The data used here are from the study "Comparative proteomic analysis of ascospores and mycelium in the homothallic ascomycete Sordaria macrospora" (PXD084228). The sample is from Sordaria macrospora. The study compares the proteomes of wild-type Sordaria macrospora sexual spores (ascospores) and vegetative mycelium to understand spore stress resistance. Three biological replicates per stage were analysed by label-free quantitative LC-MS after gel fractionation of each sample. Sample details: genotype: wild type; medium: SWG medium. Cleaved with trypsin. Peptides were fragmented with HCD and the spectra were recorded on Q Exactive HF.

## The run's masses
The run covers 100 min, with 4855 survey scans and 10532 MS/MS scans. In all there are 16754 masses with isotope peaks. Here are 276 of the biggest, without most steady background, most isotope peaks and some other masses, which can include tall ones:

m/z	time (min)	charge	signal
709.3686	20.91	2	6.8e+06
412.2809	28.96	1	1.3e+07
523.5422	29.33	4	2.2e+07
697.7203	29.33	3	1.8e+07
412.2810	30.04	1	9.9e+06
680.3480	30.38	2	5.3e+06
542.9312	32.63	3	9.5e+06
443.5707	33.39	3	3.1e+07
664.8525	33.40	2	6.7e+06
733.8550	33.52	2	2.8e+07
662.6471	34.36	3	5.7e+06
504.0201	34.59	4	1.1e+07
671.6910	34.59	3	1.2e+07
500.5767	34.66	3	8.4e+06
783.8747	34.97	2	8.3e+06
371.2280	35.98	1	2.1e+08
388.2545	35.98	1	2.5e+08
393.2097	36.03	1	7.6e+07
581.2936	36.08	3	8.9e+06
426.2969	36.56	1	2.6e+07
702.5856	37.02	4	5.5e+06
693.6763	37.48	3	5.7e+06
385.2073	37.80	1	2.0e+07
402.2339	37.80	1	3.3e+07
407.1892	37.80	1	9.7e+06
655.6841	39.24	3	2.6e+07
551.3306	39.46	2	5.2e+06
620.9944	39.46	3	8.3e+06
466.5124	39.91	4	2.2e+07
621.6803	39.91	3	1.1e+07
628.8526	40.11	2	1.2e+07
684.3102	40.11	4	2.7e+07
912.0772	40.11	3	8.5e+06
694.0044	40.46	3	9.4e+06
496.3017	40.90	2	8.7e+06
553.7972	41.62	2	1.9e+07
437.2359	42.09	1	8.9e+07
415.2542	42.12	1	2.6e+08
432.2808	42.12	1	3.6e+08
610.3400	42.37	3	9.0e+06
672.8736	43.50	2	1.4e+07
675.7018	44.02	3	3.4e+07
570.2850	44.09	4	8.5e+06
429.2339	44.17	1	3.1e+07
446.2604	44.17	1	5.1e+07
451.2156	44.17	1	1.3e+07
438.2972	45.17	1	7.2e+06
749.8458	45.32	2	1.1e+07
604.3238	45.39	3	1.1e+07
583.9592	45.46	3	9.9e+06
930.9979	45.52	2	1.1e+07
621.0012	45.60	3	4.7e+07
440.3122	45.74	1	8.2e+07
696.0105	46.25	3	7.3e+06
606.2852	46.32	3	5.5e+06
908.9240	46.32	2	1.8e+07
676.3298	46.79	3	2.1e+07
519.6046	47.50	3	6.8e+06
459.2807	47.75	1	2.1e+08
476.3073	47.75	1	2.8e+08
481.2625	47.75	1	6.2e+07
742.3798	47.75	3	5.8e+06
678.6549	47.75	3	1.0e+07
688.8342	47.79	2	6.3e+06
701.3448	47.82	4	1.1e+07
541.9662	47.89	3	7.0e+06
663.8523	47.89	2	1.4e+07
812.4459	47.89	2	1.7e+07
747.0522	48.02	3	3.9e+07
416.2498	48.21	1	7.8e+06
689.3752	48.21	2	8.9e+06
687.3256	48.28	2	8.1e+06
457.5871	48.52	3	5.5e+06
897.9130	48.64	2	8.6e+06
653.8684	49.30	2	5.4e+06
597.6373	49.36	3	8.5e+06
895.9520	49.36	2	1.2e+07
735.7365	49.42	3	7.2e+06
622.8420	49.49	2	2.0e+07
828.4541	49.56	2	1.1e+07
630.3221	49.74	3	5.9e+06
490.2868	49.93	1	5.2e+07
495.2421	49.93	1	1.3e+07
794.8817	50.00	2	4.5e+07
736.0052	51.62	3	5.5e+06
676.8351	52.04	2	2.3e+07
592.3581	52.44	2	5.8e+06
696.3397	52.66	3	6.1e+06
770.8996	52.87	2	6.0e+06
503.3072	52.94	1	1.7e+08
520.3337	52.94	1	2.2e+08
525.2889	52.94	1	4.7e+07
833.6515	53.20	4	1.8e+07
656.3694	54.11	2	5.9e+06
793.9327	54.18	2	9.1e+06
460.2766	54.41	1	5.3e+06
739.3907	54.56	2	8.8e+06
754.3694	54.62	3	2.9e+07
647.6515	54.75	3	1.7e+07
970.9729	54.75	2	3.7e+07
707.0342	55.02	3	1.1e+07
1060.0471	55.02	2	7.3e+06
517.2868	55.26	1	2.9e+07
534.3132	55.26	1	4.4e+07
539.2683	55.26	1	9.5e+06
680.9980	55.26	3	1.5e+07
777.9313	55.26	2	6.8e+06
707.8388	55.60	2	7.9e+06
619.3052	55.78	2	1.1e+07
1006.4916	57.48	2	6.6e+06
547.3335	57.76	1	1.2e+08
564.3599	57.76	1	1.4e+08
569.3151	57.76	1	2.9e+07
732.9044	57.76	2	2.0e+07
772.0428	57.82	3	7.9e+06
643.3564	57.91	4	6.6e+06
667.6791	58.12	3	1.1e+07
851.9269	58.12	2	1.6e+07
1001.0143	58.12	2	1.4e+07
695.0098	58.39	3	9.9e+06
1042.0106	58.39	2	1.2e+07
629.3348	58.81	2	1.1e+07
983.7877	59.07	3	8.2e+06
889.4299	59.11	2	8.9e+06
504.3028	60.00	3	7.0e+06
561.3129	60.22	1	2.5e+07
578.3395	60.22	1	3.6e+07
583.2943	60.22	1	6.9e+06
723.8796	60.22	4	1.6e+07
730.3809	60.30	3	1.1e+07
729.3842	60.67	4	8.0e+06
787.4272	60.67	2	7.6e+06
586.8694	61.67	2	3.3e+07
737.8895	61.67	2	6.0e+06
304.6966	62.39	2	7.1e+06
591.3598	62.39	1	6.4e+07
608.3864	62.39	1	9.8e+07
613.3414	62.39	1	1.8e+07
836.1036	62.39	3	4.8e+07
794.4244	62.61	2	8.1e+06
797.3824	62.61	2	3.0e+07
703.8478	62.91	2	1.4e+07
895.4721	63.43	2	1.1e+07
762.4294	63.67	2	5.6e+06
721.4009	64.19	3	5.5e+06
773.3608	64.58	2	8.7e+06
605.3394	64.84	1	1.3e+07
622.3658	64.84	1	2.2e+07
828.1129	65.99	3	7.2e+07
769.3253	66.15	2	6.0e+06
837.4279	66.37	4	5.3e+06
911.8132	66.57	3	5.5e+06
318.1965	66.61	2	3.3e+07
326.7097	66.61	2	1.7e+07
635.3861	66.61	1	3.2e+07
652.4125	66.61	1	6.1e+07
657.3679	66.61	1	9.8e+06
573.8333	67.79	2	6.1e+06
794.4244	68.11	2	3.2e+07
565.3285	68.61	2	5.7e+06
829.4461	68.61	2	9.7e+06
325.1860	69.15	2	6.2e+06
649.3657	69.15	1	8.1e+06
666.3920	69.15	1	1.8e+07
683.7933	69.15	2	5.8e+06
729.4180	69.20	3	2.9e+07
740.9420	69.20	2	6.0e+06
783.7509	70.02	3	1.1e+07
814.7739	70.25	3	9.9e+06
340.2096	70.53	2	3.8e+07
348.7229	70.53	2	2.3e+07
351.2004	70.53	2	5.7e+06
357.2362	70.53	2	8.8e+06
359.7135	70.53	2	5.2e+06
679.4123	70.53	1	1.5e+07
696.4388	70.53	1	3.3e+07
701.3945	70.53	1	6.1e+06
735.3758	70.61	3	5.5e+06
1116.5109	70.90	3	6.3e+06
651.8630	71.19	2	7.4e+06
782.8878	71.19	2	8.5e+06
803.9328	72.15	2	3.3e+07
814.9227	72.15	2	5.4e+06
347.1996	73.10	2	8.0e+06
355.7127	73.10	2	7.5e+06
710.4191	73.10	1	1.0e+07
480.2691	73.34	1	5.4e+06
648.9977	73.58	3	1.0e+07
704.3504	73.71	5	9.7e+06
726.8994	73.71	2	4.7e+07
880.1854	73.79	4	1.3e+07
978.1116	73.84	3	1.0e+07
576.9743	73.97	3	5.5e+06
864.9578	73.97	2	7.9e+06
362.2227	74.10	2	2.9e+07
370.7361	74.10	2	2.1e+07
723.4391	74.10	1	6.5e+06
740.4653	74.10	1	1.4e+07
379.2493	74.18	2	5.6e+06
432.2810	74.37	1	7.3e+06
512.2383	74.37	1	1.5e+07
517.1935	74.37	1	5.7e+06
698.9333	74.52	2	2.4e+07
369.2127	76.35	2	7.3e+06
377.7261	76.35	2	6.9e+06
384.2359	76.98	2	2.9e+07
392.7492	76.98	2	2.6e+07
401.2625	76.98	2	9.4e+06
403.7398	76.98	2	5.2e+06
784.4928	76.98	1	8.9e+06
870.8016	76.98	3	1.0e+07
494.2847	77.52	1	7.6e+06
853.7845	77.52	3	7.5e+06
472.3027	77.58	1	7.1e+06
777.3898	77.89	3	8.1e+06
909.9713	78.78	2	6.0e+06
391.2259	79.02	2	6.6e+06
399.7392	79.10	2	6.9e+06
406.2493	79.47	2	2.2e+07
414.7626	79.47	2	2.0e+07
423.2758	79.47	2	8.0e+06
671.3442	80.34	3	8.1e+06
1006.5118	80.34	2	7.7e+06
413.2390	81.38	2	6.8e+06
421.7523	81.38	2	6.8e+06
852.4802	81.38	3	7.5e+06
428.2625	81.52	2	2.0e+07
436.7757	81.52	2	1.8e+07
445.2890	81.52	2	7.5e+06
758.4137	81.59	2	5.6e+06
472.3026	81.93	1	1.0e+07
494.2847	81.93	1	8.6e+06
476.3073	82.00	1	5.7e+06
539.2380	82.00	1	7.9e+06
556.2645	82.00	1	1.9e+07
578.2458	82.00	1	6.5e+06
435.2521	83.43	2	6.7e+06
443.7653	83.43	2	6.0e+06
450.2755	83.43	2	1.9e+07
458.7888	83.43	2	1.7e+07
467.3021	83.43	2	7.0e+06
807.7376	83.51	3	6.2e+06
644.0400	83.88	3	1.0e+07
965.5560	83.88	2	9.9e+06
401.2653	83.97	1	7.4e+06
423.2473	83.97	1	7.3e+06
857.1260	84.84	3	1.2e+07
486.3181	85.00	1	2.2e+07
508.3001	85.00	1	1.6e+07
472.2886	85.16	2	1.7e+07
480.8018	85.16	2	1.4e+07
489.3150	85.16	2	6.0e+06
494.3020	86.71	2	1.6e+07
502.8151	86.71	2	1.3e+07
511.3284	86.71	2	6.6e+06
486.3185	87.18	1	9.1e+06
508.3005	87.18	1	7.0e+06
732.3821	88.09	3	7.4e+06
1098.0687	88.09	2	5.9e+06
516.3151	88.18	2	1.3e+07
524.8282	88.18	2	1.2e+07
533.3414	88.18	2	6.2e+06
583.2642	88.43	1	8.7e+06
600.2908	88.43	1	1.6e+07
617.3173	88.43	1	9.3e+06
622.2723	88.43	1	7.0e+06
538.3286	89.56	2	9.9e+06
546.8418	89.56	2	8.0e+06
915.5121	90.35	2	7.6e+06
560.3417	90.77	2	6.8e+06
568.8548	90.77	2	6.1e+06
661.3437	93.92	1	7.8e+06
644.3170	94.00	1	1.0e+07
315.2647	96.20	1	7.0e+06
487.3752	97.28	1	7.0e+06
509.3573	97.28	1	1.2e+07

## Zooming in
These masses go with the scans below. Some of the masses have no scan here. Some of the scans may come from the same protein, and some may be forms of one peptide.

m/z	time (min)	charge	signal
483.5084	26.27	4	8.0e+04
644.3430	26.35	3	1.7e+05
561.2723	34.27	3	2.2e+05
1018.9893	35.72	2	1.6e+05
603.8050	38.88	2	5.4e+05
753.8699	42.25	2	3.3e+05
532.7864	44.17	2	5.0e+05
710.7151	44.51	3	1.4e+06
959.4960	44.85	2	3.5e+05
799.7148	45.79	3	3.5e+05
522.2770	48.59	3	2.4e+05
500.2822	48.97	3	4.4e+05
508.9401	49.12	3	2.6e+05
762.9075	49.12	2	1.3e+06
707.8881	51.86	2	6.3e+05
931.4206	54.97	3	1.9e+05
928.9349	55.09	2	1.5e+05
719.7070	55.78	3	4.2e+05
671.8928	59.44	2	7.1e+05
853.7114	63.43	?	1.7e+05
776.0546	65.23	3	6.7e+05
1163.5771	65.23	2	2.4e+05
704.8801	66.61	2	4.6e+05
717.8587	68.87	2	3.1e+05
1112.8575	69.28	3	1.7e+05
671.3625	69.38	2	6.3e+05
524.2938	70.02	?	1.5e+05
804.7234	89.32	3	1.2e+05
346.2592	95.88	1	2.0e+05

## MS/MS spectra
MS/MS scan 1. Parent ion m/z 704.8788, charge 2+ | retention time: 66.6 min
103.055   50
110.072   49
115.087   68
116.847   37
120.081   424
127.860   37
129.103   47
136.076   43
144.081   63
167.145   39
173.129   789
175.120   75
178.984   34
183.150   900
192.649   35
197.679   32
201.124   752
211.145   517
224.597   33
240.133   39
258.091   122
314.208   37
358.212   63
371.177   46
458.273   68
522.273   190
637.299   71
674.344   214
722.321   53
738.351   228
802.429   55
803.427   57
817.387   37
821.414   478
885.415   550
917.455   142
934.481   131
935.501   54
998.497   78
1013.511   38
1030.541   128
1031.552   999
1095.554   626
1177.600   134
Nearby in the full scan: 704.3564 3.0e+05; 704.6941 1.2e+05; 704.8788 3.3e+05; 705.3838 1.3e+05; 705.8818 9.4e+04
What each peak is: [(175.120, "y1 +R"), (522.273, "y4 +SIM(ox)"), (637.299, "y5 +D"), (738.351, "y6 +T"), (885.415, "y7 +F"), (998.497, "y8 +L"), (1095.554, "y9 +P"), (201.124, "b2 +SL"), (314.208, "b3 +I"), (458.273, "y4-CH4SO"), (674.344, "y6-CH4SO"), (821.414, "y7-CH4SO"), (1031.552, "y9-CH4SO"), (173.129, "a2"), (183.150, "internal-IP-CO"), (211.145, "internal-IP"), (358.212, "internal-PLF"), (120.081, "immonium F")]
Rank 1: SLIPLFTDSIM(ox)R
Assignment confidence: 0.99
From: Presequence protease, mitochondrial (SMACR_03968, A0A8S9A362)

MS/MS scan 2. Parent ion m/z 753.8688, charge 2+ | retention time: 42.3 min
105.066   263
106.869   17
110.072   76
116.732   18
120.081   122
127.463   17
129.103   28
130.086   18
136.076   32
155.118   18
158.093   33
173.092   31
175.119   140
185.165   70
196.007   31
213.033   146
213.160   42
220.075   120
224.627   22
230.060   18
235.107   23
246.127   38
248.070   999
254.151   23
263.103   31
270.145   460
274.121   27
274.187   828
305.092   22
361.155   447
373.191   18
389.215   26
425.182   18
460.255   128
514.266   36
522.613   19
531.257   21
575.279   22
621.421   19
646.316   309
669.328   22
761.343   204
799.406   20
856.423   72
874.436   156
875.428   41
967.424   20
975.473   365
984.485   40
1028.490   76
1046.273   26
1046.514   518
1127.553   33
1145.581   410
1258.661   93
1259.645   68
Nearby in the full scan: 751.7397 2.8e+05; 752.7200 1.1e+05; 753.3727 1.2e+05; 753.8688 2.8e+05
What each peak is: [(175.119, "y1 +R"), (274.187, "y2 +V"), (389.215, "y3 +D"), (460.255, "y4 +A"), (575.279, "y5 +D"), (646.316, "y6 +A"), (761.343, "y7 +D"), (975.473, "y9 +TL"), (1046.514, "y10 +A"), (1145.581, "y11 +V"), (1258.661, "y12 +I"), (248.070, "b2 +SC(cam)"), (361.155, "b3 +I"), (531.257, "b5 +VA"), (158.093, "y1-NH3"), (856.423, "y8-H2O"), (230.060, "b2-H2O"), (220.075, "a2"), (173.092, "internal-AT"), (185.165, "internal-IV-CO"), (213.160, "internal-IV"), (246.127, "internal-C(cam)I-CO"), (274.121, "internal-C(cam)I"), (373.191, "internal-C(cam)IV")]
Rank 1: SC(cam)IVATLDADADVR via the M+1 peak
Assignment confidence: 0.99
From: Importin N-terminal domain-containing protein (SMACR_05388, A0A8S8ZIZ8)

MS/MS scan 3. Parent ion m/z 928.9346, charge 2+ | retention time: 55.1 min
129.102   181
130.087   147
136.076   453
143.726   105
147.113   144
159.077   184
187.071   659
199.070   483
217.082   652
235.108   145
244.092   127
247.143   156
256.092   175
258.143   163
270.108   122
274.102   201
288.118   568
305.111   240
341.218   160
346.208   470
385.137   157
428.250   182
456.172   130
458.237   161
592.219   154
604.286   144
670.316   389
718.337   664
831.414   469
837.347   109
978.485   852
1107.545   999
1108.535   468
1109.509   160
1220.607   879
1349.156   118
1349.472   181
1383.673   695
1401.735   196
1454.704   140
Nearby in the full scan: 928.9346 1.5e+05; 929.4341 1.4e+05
What each peak is: [(147.113, "y1 +K"), (346.208, "y3 +AQ"), (604.286, "y5 +EE"), (718.337, "y6 +N"), (831.414, "y7 +L"), (978.485, "y8 +F"), (1107.545, "y9 +E"), (1220.607, "y10 +L"), (1383.673, "y11 +Y"), (1454.704, "y12 +A"), (187.071, "b2 +GE"), (274.102, "b3 +S"), (129.102, "y1-H2O"), (130.087, "y1-NH3"), (258.143, "y2-NH3"), (256.092, "b3-H2O"), (385.137, "b4-H2O"), (456.172, "b5-H2O"), (159.077, "a2"), (199.070, "internal-ES-H2O"), (217.082, "internal-ES"), (235.108, "internal-AY"), (244.092, "internal-NE"), (270.108, "internal-SEA-H2O"), (288.118, "internal-SEA"), (136.076, "immonium Y")]
Rank 1: GESEAYLEFLNEEAQK
Assignment confidence: 0.99
From: Importin N-terminal domain-containing protein (SMACR_05388, A0A8S8ZIZ8)

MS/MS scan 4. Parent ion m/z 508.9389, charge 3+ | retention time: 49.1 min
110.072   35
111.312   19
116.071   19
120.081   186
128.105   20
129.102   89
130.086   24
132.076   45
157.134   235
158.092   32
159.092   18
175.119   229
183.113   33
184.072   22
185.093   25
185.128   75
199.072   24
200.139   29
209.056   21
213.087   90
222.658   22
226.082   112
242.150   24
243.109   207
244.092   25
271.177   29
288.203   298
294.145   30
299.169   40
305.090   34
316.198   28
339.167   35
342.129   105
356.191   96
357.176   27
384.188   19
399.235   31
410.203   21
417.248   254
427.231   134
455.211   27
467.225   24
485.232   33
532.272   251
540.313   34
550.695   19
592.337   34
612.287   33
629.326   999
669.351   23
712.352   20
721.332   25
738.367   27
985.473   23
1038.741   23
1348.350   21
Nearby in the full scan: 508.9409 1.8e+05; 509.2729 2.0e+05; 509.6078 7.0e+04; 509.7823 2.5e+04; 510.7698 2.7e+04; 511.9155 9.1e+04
What each peak is: [(175.119, "y1 +R"), (288.203, "y2 +L"), (417.248, "y3 +E"), (532.272, "y4 +D"), (629.326, "y5 +P"), (185.128, "b2 +AI"), (299.169, "b3 +N"), (427.231, "b4 +Q"), (540.313, "b5 +L"), (669.351, "b6 +E"), (158.092, "y1-NH3"), (399.235, "y3-H2O"), (410.203, "b4-NH3"), (157.134, "a2"), (271.177, "a3"), (185.093, "internal-PD-CO"), (213.087, "internal-PD"), (226.082, "internal-EN-H2O"), (242.150, "internal-QL"), (243.109, "internal-NQ"), (244.092, "internal-EN"), (339.167, "internal-LEN-H2O"), (342.129, "internal-PDE"), (356.191, "internal-INQ"), (357.176, "internal-LEN"), (455.211, "internal-LPDE"), (485.232, "internal-NQLE")]
Rank 1: AINQLENLPDELR
Assignment confidence: 0.99
From: Presequence protease, mitochondrial (SMACR_03968, A0A8S9A362)

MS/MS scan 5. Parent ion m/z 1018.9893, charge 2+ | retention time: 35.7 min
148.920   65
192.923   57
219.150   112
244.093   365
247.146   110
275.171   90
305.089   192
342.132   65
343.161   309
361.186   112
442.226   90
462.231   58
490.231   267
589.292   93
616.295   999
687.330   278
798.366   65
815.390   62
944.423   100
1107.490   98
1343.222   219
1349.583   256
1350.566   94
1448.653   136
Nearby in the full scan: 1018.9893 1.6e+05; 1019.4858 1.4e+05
What each peak is: [(275.171, "y2 +QK"), (616.295, "y5 +PED"), (687.330, "y6 +A"), (815.390, "y7 +Q"), (944.423, "y8 +E"), (1107.490, "y9 +Y"), (1349.583, "y11 +NQ"), (1448.653, "y12 +V"), (247.146, "b2 +FV"), (361.186, "b3 +N"), (490.231, "b4 +E"), (589.292, "b5 +V"), (798.366, "y7-NH3"), (219.150, "a2"), (462.231, "a4"), (244.093, "internal-NE"), (343.161, "internal-VNE"), (442.226, "internal-VNEV")]
Rank 1: FVNEVVNQYEQAPEDQK
Assignment confidence: 0.99
From: Importin N-terminal domain-containing protein (SMACR_05388, A0A8S8ZIZ8)

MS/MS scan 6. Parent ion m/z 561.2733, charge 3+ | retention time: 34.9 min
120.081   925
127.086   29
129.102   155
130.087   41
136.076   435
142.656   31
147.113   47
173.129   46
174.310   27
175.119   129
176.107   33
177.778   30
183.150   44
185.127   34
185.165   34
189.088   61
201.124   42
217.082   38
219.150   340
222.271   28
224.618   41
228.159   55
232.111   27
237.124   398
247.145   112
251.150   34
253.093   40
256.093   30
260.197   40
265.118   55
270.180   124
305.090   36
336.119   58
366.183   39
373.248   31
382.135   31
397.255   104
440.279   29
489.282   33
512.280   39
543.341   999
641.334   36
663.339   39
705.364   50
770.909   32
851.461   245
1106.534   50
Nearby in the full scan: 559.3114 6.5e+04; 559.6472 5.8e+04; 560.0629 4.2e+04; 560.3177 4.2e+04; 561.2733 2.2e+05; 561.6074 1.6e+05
What each peak is: [(147.113, "y1 +K"), (260.197, "y2 +L"), (397.255, "y3 +H"), (512.280, "y4 +D"), (851.461, "y7 +PLE"), (247.145, "b2 +VF"), (129.102, "y1-H2O"), (130.087, "y1-NH3"), (219.150, "a2"), (237.124, "internal-TY-CO"), (251.150, "internal-HL"), (253.093, "internal-DH"), (265.118, "internal-TY"), (336.119, "internal-YGD"), (382.135, "internal-EDH"), (120.081, "immonium F"), (136.076, "immonium Y")]
Rank 1: VFTYGDM(ox)PLEDHLK via the M+1 peak
Assignment confidence: 0.95
From: Presequence protease, mitochondrial (SMACR_03968, A0A8S9A362)

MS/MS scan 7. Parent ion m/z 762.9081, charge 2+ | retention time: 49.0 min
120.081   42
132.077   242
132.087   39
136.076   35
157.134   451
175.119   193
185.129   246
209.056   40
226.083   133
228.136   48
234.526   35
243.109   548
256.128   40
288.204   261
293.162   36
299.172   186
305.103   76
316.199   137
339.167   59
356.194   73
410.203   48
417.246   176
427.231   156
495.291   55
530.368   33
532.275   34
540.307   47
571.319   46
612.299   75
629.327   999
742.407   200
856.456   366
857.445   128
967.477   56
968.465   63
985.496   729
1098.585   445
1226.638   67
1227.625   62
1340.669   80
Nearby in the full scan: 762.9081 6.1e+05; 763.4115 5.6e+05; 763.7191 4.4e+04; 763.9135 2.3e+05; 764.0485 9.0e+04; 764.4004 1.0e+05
Same neutral mass as scan 4, in a different charge state and at about the same time. Shared peaks include that scan's b2, b3, b4, y1, y2, y3, y4 and y5.
What each peak is: [(175.119, "y1 +R"), (288.204, "y2 +L"), (417.246, "y3 +E"), (532.275, "y4 +D"), (629.327, "y5 +P"), (742.407, "y6 +L"), (856.456, "y7 +N"), (985.496, "y8 +E"), (1098.585, "y9 +L"), (1226.638, "y10 +Q"), (185.129, "b2 +AI"), (299.172, "b3 +N"), (427.231, "b4 +Q"), (612.299, "y5-NH3"), (967.477, "y8-H2O"), (968.465, "y8-NH3"), (410.203, "b4-NH3"), (157.134, "a2"), (228.136, "internal-IN"), (243.109, "internal-NQ"), (356.194, "internal-INQ")]
Rank 1: AINQLENLPDELR
Assignment confidence: 0.99
From: Presequence protease, mitochondrial (SMACR_03968, A0A8S9A362)

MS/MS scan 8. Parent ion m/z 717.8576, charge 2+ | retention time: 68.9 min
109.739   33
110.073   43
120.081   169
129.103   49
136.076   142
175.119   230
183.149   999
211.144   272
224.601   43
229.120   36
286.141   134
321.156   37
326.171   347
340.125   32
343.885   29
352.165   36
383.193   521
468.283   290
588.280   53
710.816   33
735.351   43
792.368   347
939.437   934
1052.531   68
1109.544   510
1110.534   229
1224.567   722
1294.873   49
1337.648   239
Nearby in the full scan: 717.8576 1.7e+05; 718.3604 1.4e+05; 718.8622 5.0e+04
What each peak is: [(175.119, "y1 +R"), (588.280, "y4 +YSY"), (735.351, "y5 +F"), (792.368, "y6 +G"), (939.437, "y7 +F"), (1052.531, "y8 +I"), (1109.544, "y9 +G"), (1224.567, "y10 +D"), (1337.648, "y11 +L"), (211.144, "b2 +PL"), (326.171, "b3 +D"), (383.193, "b4 +G"), (321.156, "y2-NH3"), (183.149, "a2"), (229.120, "internal-LD"), (286.141, "internal-LDG"), (352.165, "internal-FGF"), (120.081, "immonium F"), (136.076, "immonium Y")]
Rank 1: PLDGIFGFYSYR
Assignment confidence: 0.99
From: Presequence protease, mitochondrial (SMACR_03968, A0A8S9A362)

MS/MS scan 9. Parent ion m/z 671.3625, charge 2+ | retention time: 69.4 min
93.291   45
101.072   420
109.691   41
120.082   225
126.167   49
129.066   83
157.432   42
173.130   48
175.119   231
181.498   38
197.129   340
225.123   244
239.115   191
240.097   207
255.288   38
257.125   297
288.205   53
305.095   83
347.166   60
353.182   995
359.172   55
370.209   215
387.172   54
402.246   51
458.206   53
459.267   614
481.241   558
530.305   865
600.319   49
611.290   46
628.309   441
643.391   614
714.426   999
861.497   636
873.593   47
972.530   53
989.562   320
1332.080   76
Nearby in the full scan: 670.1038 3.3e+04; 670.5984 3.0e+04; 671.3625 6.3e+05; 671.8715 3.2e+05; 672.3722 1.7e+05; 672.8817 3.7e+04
What each peak is: [(175.119, "y1 +R"), (288.205, "y2 +L"), (402.246, "y3 +N"), (459.267, "y4 +G"), (530.305, "y5 +A"), (643.391, "y6 +L"), (714.426, "y7 +A"), (861.497, "y8 +F"), (989.562, "y9 +Q"), (225.123, "b2 +(pyro)-QI"), (353.182, "b3 +Q"), (481.241, "b4 +Q"), (628.309, "b5 +F"), (972.530, "y9-NH3"), (197.129, "a2"), (129.066, "internal-AG"), (257.125, "internal-QQ"), (370.209, "internal-IQQ"), (101.072, "immonium Q"), (120.082, "immonium F")]
Rank 1: (pyro)-QIQQFALAGNLR
Assignment confidence: 0.90
From: Presequence protease, mitochondrial (SMACR_03968, A0A8S9A362)

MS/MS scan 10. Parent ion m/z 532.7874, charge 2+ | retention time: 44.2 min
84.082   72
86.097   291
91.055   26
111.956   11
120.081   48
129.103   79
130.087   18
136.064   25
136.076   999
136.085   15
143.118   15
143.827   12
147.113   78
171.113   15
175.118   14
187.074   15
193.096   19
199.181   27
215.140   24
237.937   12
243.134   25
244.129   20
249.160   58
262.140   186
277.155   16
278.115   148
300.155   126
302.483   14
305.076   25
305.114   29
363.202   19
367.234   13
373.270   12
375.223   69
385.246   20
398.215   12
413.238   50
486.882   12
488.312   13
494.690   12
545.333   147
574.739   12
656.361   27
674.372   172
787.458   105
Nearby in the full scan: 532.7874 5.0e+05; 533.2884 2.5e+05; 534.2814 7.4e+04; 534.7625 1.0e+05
What each peak is: [(147.113, "y1 +K"), (262.140, "y2 +D"), (375.223, "y3 +I"), (488.312, "y4 +L"), (545.333, "y5 +G"), (674.372, "y6 +E"), (787.458, "y7 +L"), (278.115, "b3 +GGY"), (129.103, "y1-H2O"), (130.087, "y1-NH3"), (244.129, "y2-H2O"), (656.361, "y6-H2O"), (143.118, "internal-GL-CO"), (171.113, "internal-GL"), (187.074, "internal-EG"), (215.140, "internal-LE-CO"), (243.134, "internal-LE"), (249.160, "internal-YL-CO"), (277.155, "internal-YL"), (300.155, "internal-LEG"), (413.238, "internal-LEGL"), (84.082, "immonium K-NH3"), (86.097, "immonium L/I"), (136.076, "immonium Y")]
Rank 1: GGYLEGLIDK
Assignment confidence: 0.99
From: Presequence protease, mitochondrial (SMACR_03968, A0A8S9A362)

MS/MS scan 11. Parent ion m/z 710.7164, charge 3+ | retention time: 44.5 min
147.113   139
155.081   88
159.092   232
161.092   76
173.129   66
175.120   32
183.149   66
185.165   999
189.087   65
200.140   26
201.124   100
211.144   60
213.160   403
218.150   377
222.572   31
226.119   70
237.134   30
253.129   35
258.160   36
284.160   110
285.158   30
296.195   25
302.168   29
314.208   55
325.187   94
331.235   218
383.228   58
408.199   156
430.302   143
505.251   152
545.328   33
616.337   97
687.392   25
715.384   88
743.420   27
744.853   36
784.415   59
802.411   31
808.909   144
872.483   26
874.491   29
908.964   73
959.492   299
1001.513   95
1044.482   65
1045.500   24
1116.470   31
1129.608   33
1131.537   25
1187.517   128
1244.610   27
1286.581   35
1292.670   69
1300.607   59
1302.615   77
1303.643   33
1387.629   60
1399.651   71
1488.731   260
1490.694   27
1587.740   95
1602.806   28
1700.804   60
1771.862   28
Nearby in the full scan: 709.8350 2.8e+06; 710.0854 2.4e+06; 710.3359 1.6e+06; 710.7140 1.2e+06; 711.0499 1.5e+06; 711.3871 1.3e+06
What each peak is: [(147.113, "y1 +K"), (218.150, "y2 +A"), (331.235, "y3 +I"), (430.302, "y4 +V"), (545.328, "y5 +D"), (874.491, "y8 +SLE"), (808.909, "y15²⁺"), (908.964, "y17²⁺ +SL"), (959.492, "y18²⁺ +T"), (213.160, "b2 +LV"), (314.208, "b3 +T"), (200.140, "y2-H2O"), (201.124, "y2-NH3"), (296.195, "b3-H2O"), (383.228, "b4-H2O"), (185.165, "a2"), (161.092, "internal-TS-CO"), (189.087, "internal-TS")]
Rank 1: LVTSLASRPESDSLEDVIAK
Assignment confidence: 0.90
From: Presequence protease, mitochondrial (SMACR_03968, A0A8S9A362)

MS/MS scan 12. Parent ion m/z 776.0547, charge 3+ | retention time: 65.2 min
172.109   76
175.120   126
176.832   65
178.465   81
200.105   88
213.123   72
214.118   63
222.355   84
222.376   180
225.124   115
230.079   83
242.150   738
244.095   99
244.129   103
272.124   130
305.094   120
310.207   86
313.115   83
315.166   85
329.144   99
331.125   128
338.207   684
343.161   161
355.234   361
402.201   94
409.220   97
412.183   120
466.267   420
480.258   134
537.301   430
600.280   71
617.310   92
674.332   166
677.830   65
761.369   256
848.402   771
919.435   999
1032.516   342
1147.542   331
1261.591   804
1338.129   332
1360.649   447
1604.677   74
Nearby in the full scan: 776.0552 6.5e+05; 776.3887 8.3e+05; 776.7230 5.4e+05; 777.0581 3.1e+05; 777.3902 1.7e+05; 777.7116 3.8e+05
What each peak is: [(175.120, "y1 +R"), (409.220, "y3 +YA"), (480.258, "y4 +A"), (617.310, "y5 +H"), (674.332, "y6 +G"), (761.369, "y7 +S"), (848.402, "y8 +S"), (919.435, "y9 +A"), (1032.516, "y10 +I"), (1147.542, "y11 +D"), (1261.591, "y12 +N"), (1360.649, "y13 +V"), (225.124, "b2 +(pyro)-QL"), (338.207, "b3 +L"), (466.267, "b4 +Q"), (537.301, "b5 +A"), (600.280, "y5-NH3"), (310.207, "a3"), (172.109, "internal-QA-CO"), (200.105, "internal-QA"), (214.118, "internal-VN"), (230.079, "internal-ND"), (242.150, "internal-LQ"), (244.095, "internal-ADG"), (272.124, "internal-DGV"), (329.144, "internal-VND"), (331.125, "internal-SADG"), (343.161, "internal-NDI"), (355.234, "internal-LLQ")]
Rank 1: (pyro)-QLLQASADGVVNDIASSGHAYAR
Assignment confidence: 0.99
From: Presequence protease, mitochondrial (SMACR_03968, A0A8S9A362)

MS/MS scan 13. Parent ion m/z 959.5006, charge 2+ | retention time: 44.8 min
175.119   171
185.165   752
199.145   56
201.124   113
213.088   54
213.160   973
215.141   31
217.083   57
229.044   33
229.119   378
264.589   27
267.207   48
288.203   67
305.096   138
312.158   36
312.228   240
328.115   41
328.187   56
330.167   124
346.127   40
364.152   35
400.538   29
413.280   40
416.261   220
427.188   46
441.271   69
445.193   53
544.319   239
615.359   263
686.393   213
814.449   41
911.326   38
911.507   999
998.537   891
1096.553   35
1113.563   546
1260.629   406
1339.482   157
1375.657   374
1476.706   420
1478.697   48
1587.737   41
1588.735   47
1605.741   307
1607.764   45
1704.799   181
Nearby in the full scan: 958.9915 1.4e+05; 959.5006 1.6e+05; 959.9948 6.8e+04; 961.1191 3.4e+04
What each peak is: [(175.119, "y1 +R"), (288.203, "y2 +I"), (416.261, "y3 +Q"), (544.319, "y4 +Q"), (615.359, "y5 +A"), (686.393, "y6 +A"), (814.449, "y7 +Q"), (911.507, "y8 +P"), (998.537, "y9 +S"), (1113.563, "y10 +D"), (1260.629, "y11 +F"), (1375.657, "y12 +D"), (1476.706, "y13 +T"), (1605.741, "y14 +E"), (1704.799, "y15 +V"), (213.160, "b2 +LV"), (312.228, "b3 +V"), (441.271, "b4 +E"), (1096.553, "y10-NH3"), (1587.737, "y14-H2O"), (1588.735, "y14-NH3"), (185.165, "a2"), (199.145, "internal-VV"), (201.124, "internal-VE-CO"), (217.083, "internal-TD"), (229.119, "internal-VE"), (312.158, "internal-VET-H2O"), (328.115, "internal-ETD-H2O"), (328.187, "internal-VVE"), (330.167, "internal-VET"), (346.127, "internal-ETD"), (364.152, "internal-TDF"), (445.193, "internal-VETD")]
Rank 1: LVVETDFDSPQAAQQIR via the M+1 peak
Assignment confidence: 0.99
From: Presequence protease, mitochondrial (SMACR_03968, A0A8S9A362)

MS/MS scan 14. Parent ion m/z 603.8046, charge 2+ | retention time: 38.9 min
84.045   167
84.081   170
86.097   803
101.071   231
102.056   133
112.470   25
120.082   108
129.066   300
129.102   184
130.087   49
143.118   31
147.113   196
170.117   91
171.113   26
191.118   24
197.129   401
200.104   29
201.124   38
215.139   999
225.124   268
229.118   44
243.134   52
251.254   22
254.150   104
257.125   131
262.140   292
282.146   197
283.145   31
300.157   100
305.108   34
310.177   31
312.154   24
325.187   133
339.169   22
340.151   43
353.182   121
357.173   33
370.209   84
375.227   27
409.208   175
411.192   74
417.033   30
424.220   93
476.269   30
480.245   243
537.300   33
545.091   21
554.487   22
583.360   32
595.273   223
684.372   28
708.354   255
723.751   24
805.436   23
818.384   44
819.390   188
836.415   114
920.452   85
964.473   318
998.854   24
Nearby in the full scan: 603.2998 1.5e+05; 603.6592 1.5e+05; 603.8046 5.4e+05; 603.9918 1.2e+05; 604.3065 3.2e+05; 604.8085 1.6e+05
What each peak is: [(147.113, "y1 +K"), (262.140, "y2 +D"), (409.208, "y3 +F"), (480.245, "y4 +A"), (595.273, "y5 +D"), (708.354, "y6 +L"), (836.415, "y7 +Q"), (964.473, "y9 +GA"), (243.134, "b2 +EI"), (300.157, "b3 +G"), (129.102, "y1-H2O"), (130.087, "y1-NH3"), (819.390, "y7-NH3"), (225.124, "b2-H2O"), (282.146, "b3-H2O"), (353.182, "b4-H2O"), (102.056, "a1"), (215.139, "a2"), (129.066, "internal-GA"), (143.118, "internal-IG-CO"), (171.113, "internal-IG"), (200.104, "internal-AQ"), (201.124, "internal-LD-CO"), (229.118, "internal-LD"), (257.125, "internal-GAQ"), (370.209, "internal-IGAQ"), (84.045, "immonium E-H2O"), (84.081, "immonium K-NH3"), (86.097, "immonium L/I"), (101.071, "immonium Q"), (120.082, "immonium F")]
Rank 1: EIGAQLDAFDK
Assignment confidence: 0.99
From: Presequence protease, mitochondrial (SMACR_03968, A0A8S9A362)
Looks chimeric with: VKQNLLEEGNFINYK, charge 3, m/z 603.66; its peaks: y2 310.177, y3 424.220, y4 537.300, b5 583.360, y5 684.372

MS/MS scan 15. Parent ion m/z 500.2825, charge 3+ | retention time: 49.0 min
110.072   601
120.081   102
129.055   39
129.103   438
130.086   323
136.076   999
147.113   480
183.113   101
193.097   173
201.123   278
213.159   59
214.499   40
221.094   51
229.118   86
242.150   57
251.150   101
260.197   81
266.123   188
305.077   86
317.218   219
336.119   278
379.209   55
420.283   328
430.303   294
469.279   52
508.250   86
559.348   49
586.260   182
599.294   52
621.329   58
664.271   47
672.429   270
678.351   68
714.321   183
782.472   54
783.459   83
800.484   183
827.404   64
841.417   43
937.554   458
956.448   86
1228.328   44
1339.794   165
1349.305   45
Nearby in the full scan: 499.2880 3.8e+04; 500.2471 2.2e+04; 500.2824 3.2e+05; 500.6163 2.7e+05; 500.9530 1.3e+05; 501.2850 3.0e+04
What each peak is: [(147.113, "y1 +K"), (260.197, "y2 +L"), (317.218, "y3 +G"), (430.303, "y4 +L"), (559.348, "y5 +E"), (672.429, "y6 +L"), (800.484, "y7 +Q"), (937.554, "y8 +H"), (469.279, "y8²⁺"), (229.118, "b2 +ID"), (827.404, "b7"), (129.103, "y1-H2O"), (130.086, "y1-NH3"), (782.472, "y7-H2O"), (783.459, "y7-NH3"), (201.123, "a2"), (193.097, "internal-GY-CO"), (221.094, "internal-GY"), (242.150, "internal-QL"), (251.150, "internal-LH"), (266.123, "internal-HQ"), (336.119, "internal-DGY"), (379.209, "internal-LHQ"), (508.250, "internal-HQLE"), (110.072, "immonium H"), (136.076, "immonium Y")]
Rank 1: IDGYLHQLELGLK
Assignment confidence: 0.99
From: Presequence protease, mitochondrial (SMACR_03968, A0A8S9A362)

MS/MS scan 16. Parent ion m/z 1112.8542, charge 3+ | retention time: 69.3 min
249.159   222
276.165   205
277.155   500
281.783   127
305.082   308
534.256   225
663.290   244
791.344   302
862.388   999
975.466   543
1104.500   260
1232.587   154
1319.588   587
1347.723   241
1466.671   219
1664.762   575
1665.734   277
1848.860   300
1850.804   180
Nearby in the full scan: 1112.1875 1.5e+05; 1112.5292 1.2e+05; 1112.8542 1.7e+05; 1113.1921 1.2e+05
What each peak is: [(276.165, "y2 +TR"), (534.256, "y4 +EE"), (663.290, "y5 +E"), (791.344, "y6 +Q"), (862.388, "y7 +A"), (975.466, "y8 +L"), (1104.500, "y9 +E"), (1232.587, "y10 +Q"), (1319.588, "y11 +S"), (1466.671, "y12 +F"), (1664.762, "y14 +PT"), (1848.860, "y16 +PS"), (277.155, "b2 +YL"), (249.159, "a2")]
Rank 1: YLVNDNTLSFTM(ox)APSPTFSQELAQEEETR via the M+2 peak
Assignment confidence: 0.55
Also possible: YLVN(deam)DNTLSFTM(ox)APSPTFSQELAQEEETR via the M+1 peak (0.20); YLVNDN(deam)TLSFTM(ox)APSPTFSQELAQEEETR via the M+1 peak (0.15)
Deamidation and a 13C precursor both add about 1 Da.
From: Presequence protease, mitochondrial (SMACR_03968, A0A8S9A362)

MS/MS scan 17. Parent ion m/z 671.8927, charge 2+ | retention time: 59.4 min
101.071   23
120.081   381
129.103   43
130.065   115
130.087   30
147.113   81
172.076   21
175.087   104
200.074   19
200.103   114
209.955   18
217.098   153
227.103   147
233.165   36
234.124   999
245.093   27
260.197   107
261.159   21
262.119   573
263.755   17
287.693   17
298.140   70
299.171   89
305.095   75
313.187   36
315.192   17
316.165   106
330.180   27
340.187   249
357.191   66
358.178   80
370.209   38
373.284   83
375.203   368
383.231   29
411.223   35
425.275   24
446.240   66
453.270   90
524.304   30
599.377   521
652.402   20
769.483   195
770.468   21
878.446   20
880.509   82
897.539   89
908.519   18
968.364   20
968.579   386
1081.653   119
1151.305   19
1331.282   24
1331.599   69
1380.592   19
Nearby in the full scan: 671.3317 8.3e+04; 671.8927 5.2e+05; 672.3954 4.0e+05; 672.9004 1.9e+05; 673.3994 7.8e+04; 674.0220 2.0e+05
What each peak is: [(147.113, "y1 +K"), (260.197, "y2 +L"), (373.284, "y3 +I"), (599.377, "y5 +PE"), (769.483, "y7 +VA"), (897.539, "y8 +Q"), (968.579, "y9 +A"), (1081.653, "y10 +I"), (262.119, "b2 +NF"), (375.203, "b3 +I"), (446.240, "b4 +A"), (129.103, "y1-H2O"), (130.087, "y1-NH3"), (652.402, "y6-H2O"), (880.509, "y8-NH3"), (245.093, "b2-NH3"), (357.191, "b3-H2O"), (358.178, "b3-NH3"), (234.124, "a2"), (200.103, "internal-AQ"), (227.103, "internal-PE"), (233.165, "internal-FI-CO"), (261.159, "internal-FI"), (298.140, "internal-APE"), (299.171, "internal-AQV"), (313.187, "internal-IAQ"), (340.187, "internal-PEI"), (370.209, "internal-AQVA"), (411.223, "internal-APEI"), (453.270, "internal-PEIL"), (101.071, "immonium Q"), (120.081, "immonium F")]
Rank 1: NFIAQVAPEILK
Assignment confidence: 0.99
From: Importin N-terminal domain-containing protein (SMACR_05388, A0A8S8ZIZ8)

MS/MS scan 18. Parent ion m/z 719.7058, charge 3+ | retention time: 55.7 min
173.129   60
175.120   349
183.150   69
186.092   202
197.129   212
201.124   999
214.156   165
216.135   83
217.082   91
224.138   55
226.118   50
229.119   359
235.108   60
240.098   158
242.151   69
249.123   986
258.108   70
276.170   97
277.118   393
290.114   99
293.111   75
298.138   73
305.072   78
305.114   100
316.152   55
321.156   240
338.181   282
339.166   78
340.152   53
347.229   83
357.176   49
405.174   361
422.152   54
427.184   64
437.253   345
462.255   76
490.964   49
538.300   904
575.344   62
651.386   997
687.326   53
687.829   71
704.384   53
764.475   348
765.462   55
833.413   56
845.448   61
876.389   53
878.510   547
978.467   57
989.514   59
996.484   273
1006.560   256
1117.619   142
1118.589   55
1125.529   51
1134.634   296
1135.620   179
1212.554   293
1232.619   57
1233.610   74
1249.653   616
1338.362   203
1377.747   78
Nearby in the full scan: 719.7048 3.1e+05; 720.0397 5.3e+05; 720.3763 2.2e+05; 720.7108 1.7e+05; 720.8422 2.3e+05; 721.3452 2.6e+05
What each peak is: [(175.120, "y1 +R"), (338.181, "y2 +Y"), (437.253, "y3 +V"), (538.300, "y4 +T"), (651.386, "y5 +L"), (764.475, "y6 +L"), (878.510, "y7 +N"), (1006.560, "y8 +Q"), (1134.634, "y9 +Q"), (1249.653, "y10 +D"), (1377.747, "y11 +K"), (277.118, "b2 +FE"), (405.174, "b3 +Q"), (321.156, "y2-NH3"), (1117.619, "y9-NH3"), (1232.619, "y10-NH3"), (249.123, "a2"), (173.129, "internal-TV-CO"), (201.124, "internal-TV"), (214.156, "internal-QL-CO"), (229.119, "internal-LD"), (240.098, "internal-EQ-H2O"), (242.151, "internal-QL"), (258.108, "internal-EQ"), (276.170, "internal-FK"), (357.176, "internal-QLD")]
Rank 1: FEQLDFKDQQNLLTVYR
Assignment confidence: 0.99
From: Importin N-terminal domain-containing protein (SMACR_05388, A0A8S8ZIZ8)

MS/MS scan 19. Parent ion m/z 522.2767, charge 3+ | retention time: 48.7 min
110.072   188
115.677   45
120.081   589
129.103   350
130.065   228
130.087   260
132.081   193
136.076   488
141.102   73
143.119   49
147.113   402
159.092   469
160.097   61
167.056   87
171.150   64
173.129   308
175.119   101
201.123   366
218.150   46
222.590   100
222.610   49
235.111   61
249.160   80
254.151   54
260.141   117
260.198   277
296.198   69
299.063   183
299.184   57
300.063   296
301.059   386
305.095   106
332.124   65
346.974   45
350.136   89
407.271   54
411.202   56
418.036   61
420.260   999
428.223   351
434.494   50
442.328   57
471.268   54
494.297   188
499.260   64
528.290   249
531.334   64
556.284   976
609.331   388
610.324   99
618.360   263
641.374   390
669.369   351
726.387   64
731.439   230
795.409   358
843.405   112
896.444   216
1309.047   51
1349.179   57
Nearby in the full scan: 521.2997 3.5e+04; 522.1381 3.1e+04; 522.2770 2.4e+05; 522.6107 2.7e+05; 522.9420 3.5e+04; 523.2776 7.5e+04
What each peak is: [(147.113, "y1 +K"), (260.198, "y2 +L"), (407.271, "y3 +F"), (494.297, "y4 +S"), (609.331, "y5 +D"), (795.409, "y6 +W"), (896.444, "y7 +T"), (299.184, "b3 +RAA"), (428.223, "b4 +E"), (499.260, "b5 +A"), (556.284, "b6 +G"), (669.369, "b7 +L"), (129.103, "y1-H2O"), (130.087, "y1-NH3"), (411.202, "b4-NH3"), (471.268, "a5"), (528.290, "a6"), (641.374, "a7"), (332.124, "internal-DSF-H2O"), (350.136, "internal-DSF"), (120.081, "immonium F"), (159.092, "immonium W"), (160.097, "immonium W 13C")]
Rank 1: RAAEAGLTWDSFLK
Assignment confidence: 0.99
From: Presequence protease, mitochondrial (SMACR_03968, A0A8S9A362)

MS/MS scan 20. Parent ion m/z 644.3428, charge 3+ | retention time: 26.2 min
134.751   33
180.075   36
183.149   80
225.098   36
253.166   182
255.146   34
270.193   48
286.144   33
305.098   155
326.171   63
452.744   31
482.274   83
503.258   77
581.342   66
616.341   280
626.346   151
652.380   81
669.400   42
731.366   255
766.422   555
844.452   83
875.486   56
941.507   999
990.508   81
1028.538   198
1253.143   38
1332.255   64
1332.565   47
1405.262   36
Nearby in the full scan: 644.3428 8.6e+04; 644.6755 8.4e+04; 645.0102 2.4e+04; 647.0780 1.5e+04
What each peak is: [(503.258, "y5"), (616.341, "y6 +L"), (731.366, "y7 +D"), (844.452, "y8 +I"), (941.507, "y9 +P"), (1028.538, "y10 +S"), (270.193, "b2 +IR"), (482.274, "b4 +PD"), (581.342, "b5 +V"), (652.380, "b6 +A"), (766.422, "b7 +N"), (990.508, "b9 +HS"), (255.146, "y2-NH3"), (253.166, "b2-NH3"), (225.098, "internal-HS"), (326.171, "internal-PID")]
Rank 1: IRPDVANHSPIDLSSGPR
Assignment confidence: 0.99
From: Presequence protease, mitochondrial (SMACR_03968, A0A8S9A362)

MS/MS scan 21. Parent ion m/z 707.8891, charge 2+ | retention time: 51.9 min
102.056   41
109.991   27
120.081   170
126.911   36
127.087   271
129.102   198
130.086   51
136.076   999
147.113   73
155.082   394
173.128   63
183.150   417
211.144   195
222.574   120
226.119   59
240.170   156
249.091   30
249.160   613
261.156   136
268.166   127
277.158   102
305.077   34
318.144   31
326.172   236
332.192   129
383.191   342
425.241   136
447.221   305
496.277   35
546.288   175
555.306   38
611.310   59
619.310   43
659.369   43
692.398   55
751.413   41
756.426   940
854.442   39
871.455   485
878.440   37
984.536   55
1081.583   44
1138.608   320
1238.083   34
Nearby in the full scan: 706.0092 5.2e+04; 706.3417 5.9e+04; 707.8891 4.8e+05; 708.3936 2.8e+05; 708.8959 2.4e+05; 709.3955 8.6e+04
What each peak is: [(147.113, "y1 +K"), (261.156, "y2 +N"), (332.192, "y3 +A"), (447.221, "y4 +D"), (546.288, "y5 +V"), (659.369, "y6 +L"), (756.426, "y7 +P"), (871.455, "y8 +D"), (984.536, "y9 +I"), (1081.583, "y10 +P"), (1138.608, "y11 +G"), (277.158, "b2 +LY"), (129.102, "y1-H2O"), (130.086, "y1-NH3"), (249.160, "a2"), (127.087, "internal-GP-CO"), (155.082, "internal-GP"), (183.150, "internal-PI-CO"), (211.144, "internal-PI"), (268.166, "internal-GPI"), (318.144, "internal-YGP"), (326.172, "internal-PID"), (383.191, "internal-GPID"), (425.241, "internal-DPLV"), (496.277, "internal-PLVDA"), (136.076, "immonium Y")]
Rank 1: LYGPIDPLVDANK
Assignment confidence: 0.90
From: Presequence protease, mitochondrial (SMACR_03968, A0A8S9A362)

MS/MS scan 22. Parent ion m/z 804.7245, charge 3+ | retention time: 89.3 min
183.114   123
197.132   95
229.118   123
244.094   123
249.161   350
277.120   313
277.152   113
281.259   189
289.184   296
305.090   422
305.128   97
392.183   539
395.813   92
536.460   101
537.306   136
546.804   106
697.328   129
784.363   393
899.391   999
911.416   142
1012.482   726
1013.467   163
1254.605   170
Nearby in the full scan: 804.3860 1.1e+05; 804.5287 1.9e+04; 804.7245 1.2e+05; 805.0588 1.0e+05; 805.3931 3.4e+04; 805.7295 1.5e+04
What each peak is: [(289.184, "y3 +AAK"), (537.306, "y5 +TF"), (697.328, "y6 +C(cam)"), (784.363, "y7 +S"), (899.391, "y8 +D"), (1012.482, "y9 +I"), (1254.605, "y11 +EI"), (277.152, "b2 +LY"), (392.183, "b3 +D"), (911.416, "b7"), (249.161, "a2"), (229.118, "internal-DL"), (244.094, "internal-NE"), (277.120, "internal-FE")]
Rank 1: LYDLYNEVFEIIDSC(cam)TFAAK via the M+1 peak
Assignment confidence: 0.99
From: Importin N-terminal domain-containing protein (SMACR_05388, A0A8S8ZIZ8)

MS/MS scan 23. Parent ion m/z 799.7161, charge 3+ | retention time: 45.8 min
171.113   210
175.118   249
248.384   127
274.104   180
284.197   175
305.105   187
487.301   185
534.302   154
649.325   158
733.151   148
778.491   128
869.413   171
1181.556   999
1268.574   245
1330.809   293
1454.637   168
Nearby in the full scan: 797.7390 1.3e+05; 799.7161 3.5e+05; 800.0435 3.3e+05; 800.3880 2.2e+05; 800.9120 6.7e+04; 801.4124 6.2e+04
What each peak is: [(175.118, "y1 +R"), (534.302, "y5"), (649.325, "y6 +D"), (869.413, "y8 +GY"), (1181.556, "y11 +PNT"), (1268.574, "y12 +S"), (171.113, "b2 +GL"), (284.197, "b3 +I"), (274.104, "internal-ESG")]
Rank 1: GLIESGLGTDWSPNTGYDSSGKR
Assignment confidence: 0.90
From: Presequence protease, mitochondrial (SMACR_03968, A0A8S9A362)

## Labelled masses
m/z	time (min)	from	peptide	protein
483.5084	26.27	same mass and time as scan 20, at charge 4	IRPDVANHSPIDLSSGPR	Presequence protease, mitochondrial (A0A8S9A362)
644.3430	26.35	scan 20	IRPDVANHSPIDLSSGPR	Presequence protease, mitochondrial (A0A8S9A362)
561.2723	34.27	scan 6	VFTYGDM(ox)PLEDHLK via the M+1 peak	Presequence protease, mitochondrial (A0A8S9A362)
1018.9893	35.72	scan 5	FVNEVVNQYEQAPEDQK	Importin N-terminal domain-containing protein (A0A8S8ZIZ8)
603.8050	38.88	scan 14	EIGAQLDAFDK	Presequence protease, mitochondrial (A0A8S9A362)
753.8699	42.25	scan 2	SC(cam)IVATLDADADVR via the M+1 peak	Importin N-terminal domain-containing protein (A0A8S8ZIZ8)
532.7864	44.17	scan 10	GGYLEGLIDK	Presequence protease, mitochondrial (A0A8S9A362)
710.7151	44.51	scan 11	LVTSLASRPESDSLEDVIAK	Presequence protease, mitochondrial (A0A8S9A362)
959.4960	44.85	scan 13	LVVETDFDSPQAAQQIR via the M+1 peak	Presequence protease, mitochondrial (A0A8S9A362)
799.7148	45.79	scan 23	GLIESGLGTDWSPNTGYDSSGKR	Presequence protease, mitochondrial (A0A8S9A362)
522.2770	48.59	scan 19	RAAEAGLTWDSFLK	Presequence protease, mitochondrial (A0A8S9A362)
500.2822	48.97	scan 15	IDGYLHQLELGLK	Presequence protease, mitochondrial (A0A8S9A362)
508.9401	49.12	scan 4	AINQLENLPDELR	Presequence protease, mitochondrial (A0A8S9A362)
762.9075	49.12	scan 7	AINQLENLPDELR	Presequence protease, mitochondrial (A0A8S9A362)
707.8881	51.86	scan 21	LYGPIDPLVDANK	Presequence protease, mitochondrial (A0A8S9A362)
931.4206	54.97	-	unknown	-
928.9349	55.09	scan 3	GESEAYLEFLNEEAQK	Importin N-terminal domain-containing protein (A0A8S8ZIZ8)
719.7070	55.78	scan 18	FEQLDFKDQQNLLTVYR	Importin N-terminal domain-containing protein (A0A8S8ZIZ8)
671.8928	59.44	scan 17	NFIAQVAPEILK	Importin N-terminal domain-containing protein (A0A8S8ZIZ8)
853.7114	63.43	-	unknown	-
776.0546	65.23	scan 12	(pyro)-QLLQASADGVVNDIASSGHAYAR	Presequence protease, mitochondrial (A0A8S9A362)
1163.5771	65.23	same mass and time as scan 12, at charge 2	(pyro)-QLLQASADGVVNDIASSGHAYAR	Presequence protease, mitochondrial (A0A8S9A362)
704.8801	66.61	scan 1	SLIPLFTDSIM(ox)R	Presequence protease, mitochondrial (A0A8S9A362)
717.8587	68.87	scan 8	PLDGIFGFYSYR	Presequence protease, mitochondrial (A0A8S9A362)
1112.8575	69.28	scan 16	YLVNDNTLSFTM(ox)APSPTFSQELAQEEETR via the M+2 peak (uncertain)	Presequence protease, mitochondrial (A0A8S9A362)
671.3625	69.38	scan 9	(pyro)-QIQQFALAGNLR	Presequence protease, mitochondrial (A0A8S9A362)
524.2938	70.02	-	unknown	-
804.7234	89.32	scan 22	LYDLYNEVFEIIDSC(cam)TFAAK via the M+1 peak	Importin N-terminal domain-containing protein (A0A8S8ZIZ8)
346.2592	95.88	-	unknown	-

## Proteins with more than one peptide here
- Scans 1, 4, 6, 7, 8, 9, 10, 11, 12, 13, 14, 15, 16, 19, 20, 21 and 23: 16 peptides of Presequence protease, mitochondrial (SMACR_03968, A0A8S9A362). These scans cover residues 253-295, 299-311, 351-373, 412-424, 468-506, 592-616, 679-732, 743-762, 765-776 and 880-891 of its 1012 residues.
- Scans 2, 3, 5, 17, 18 and 22: 6 peptides of Importin N-terminal domain-containing protein (SMACR_05388, A0A8S8ZIZ8). These scans cover residues 8-21, 296-307, 420-436, 496-512, 671-690 and 944-959 of its 1047 residues.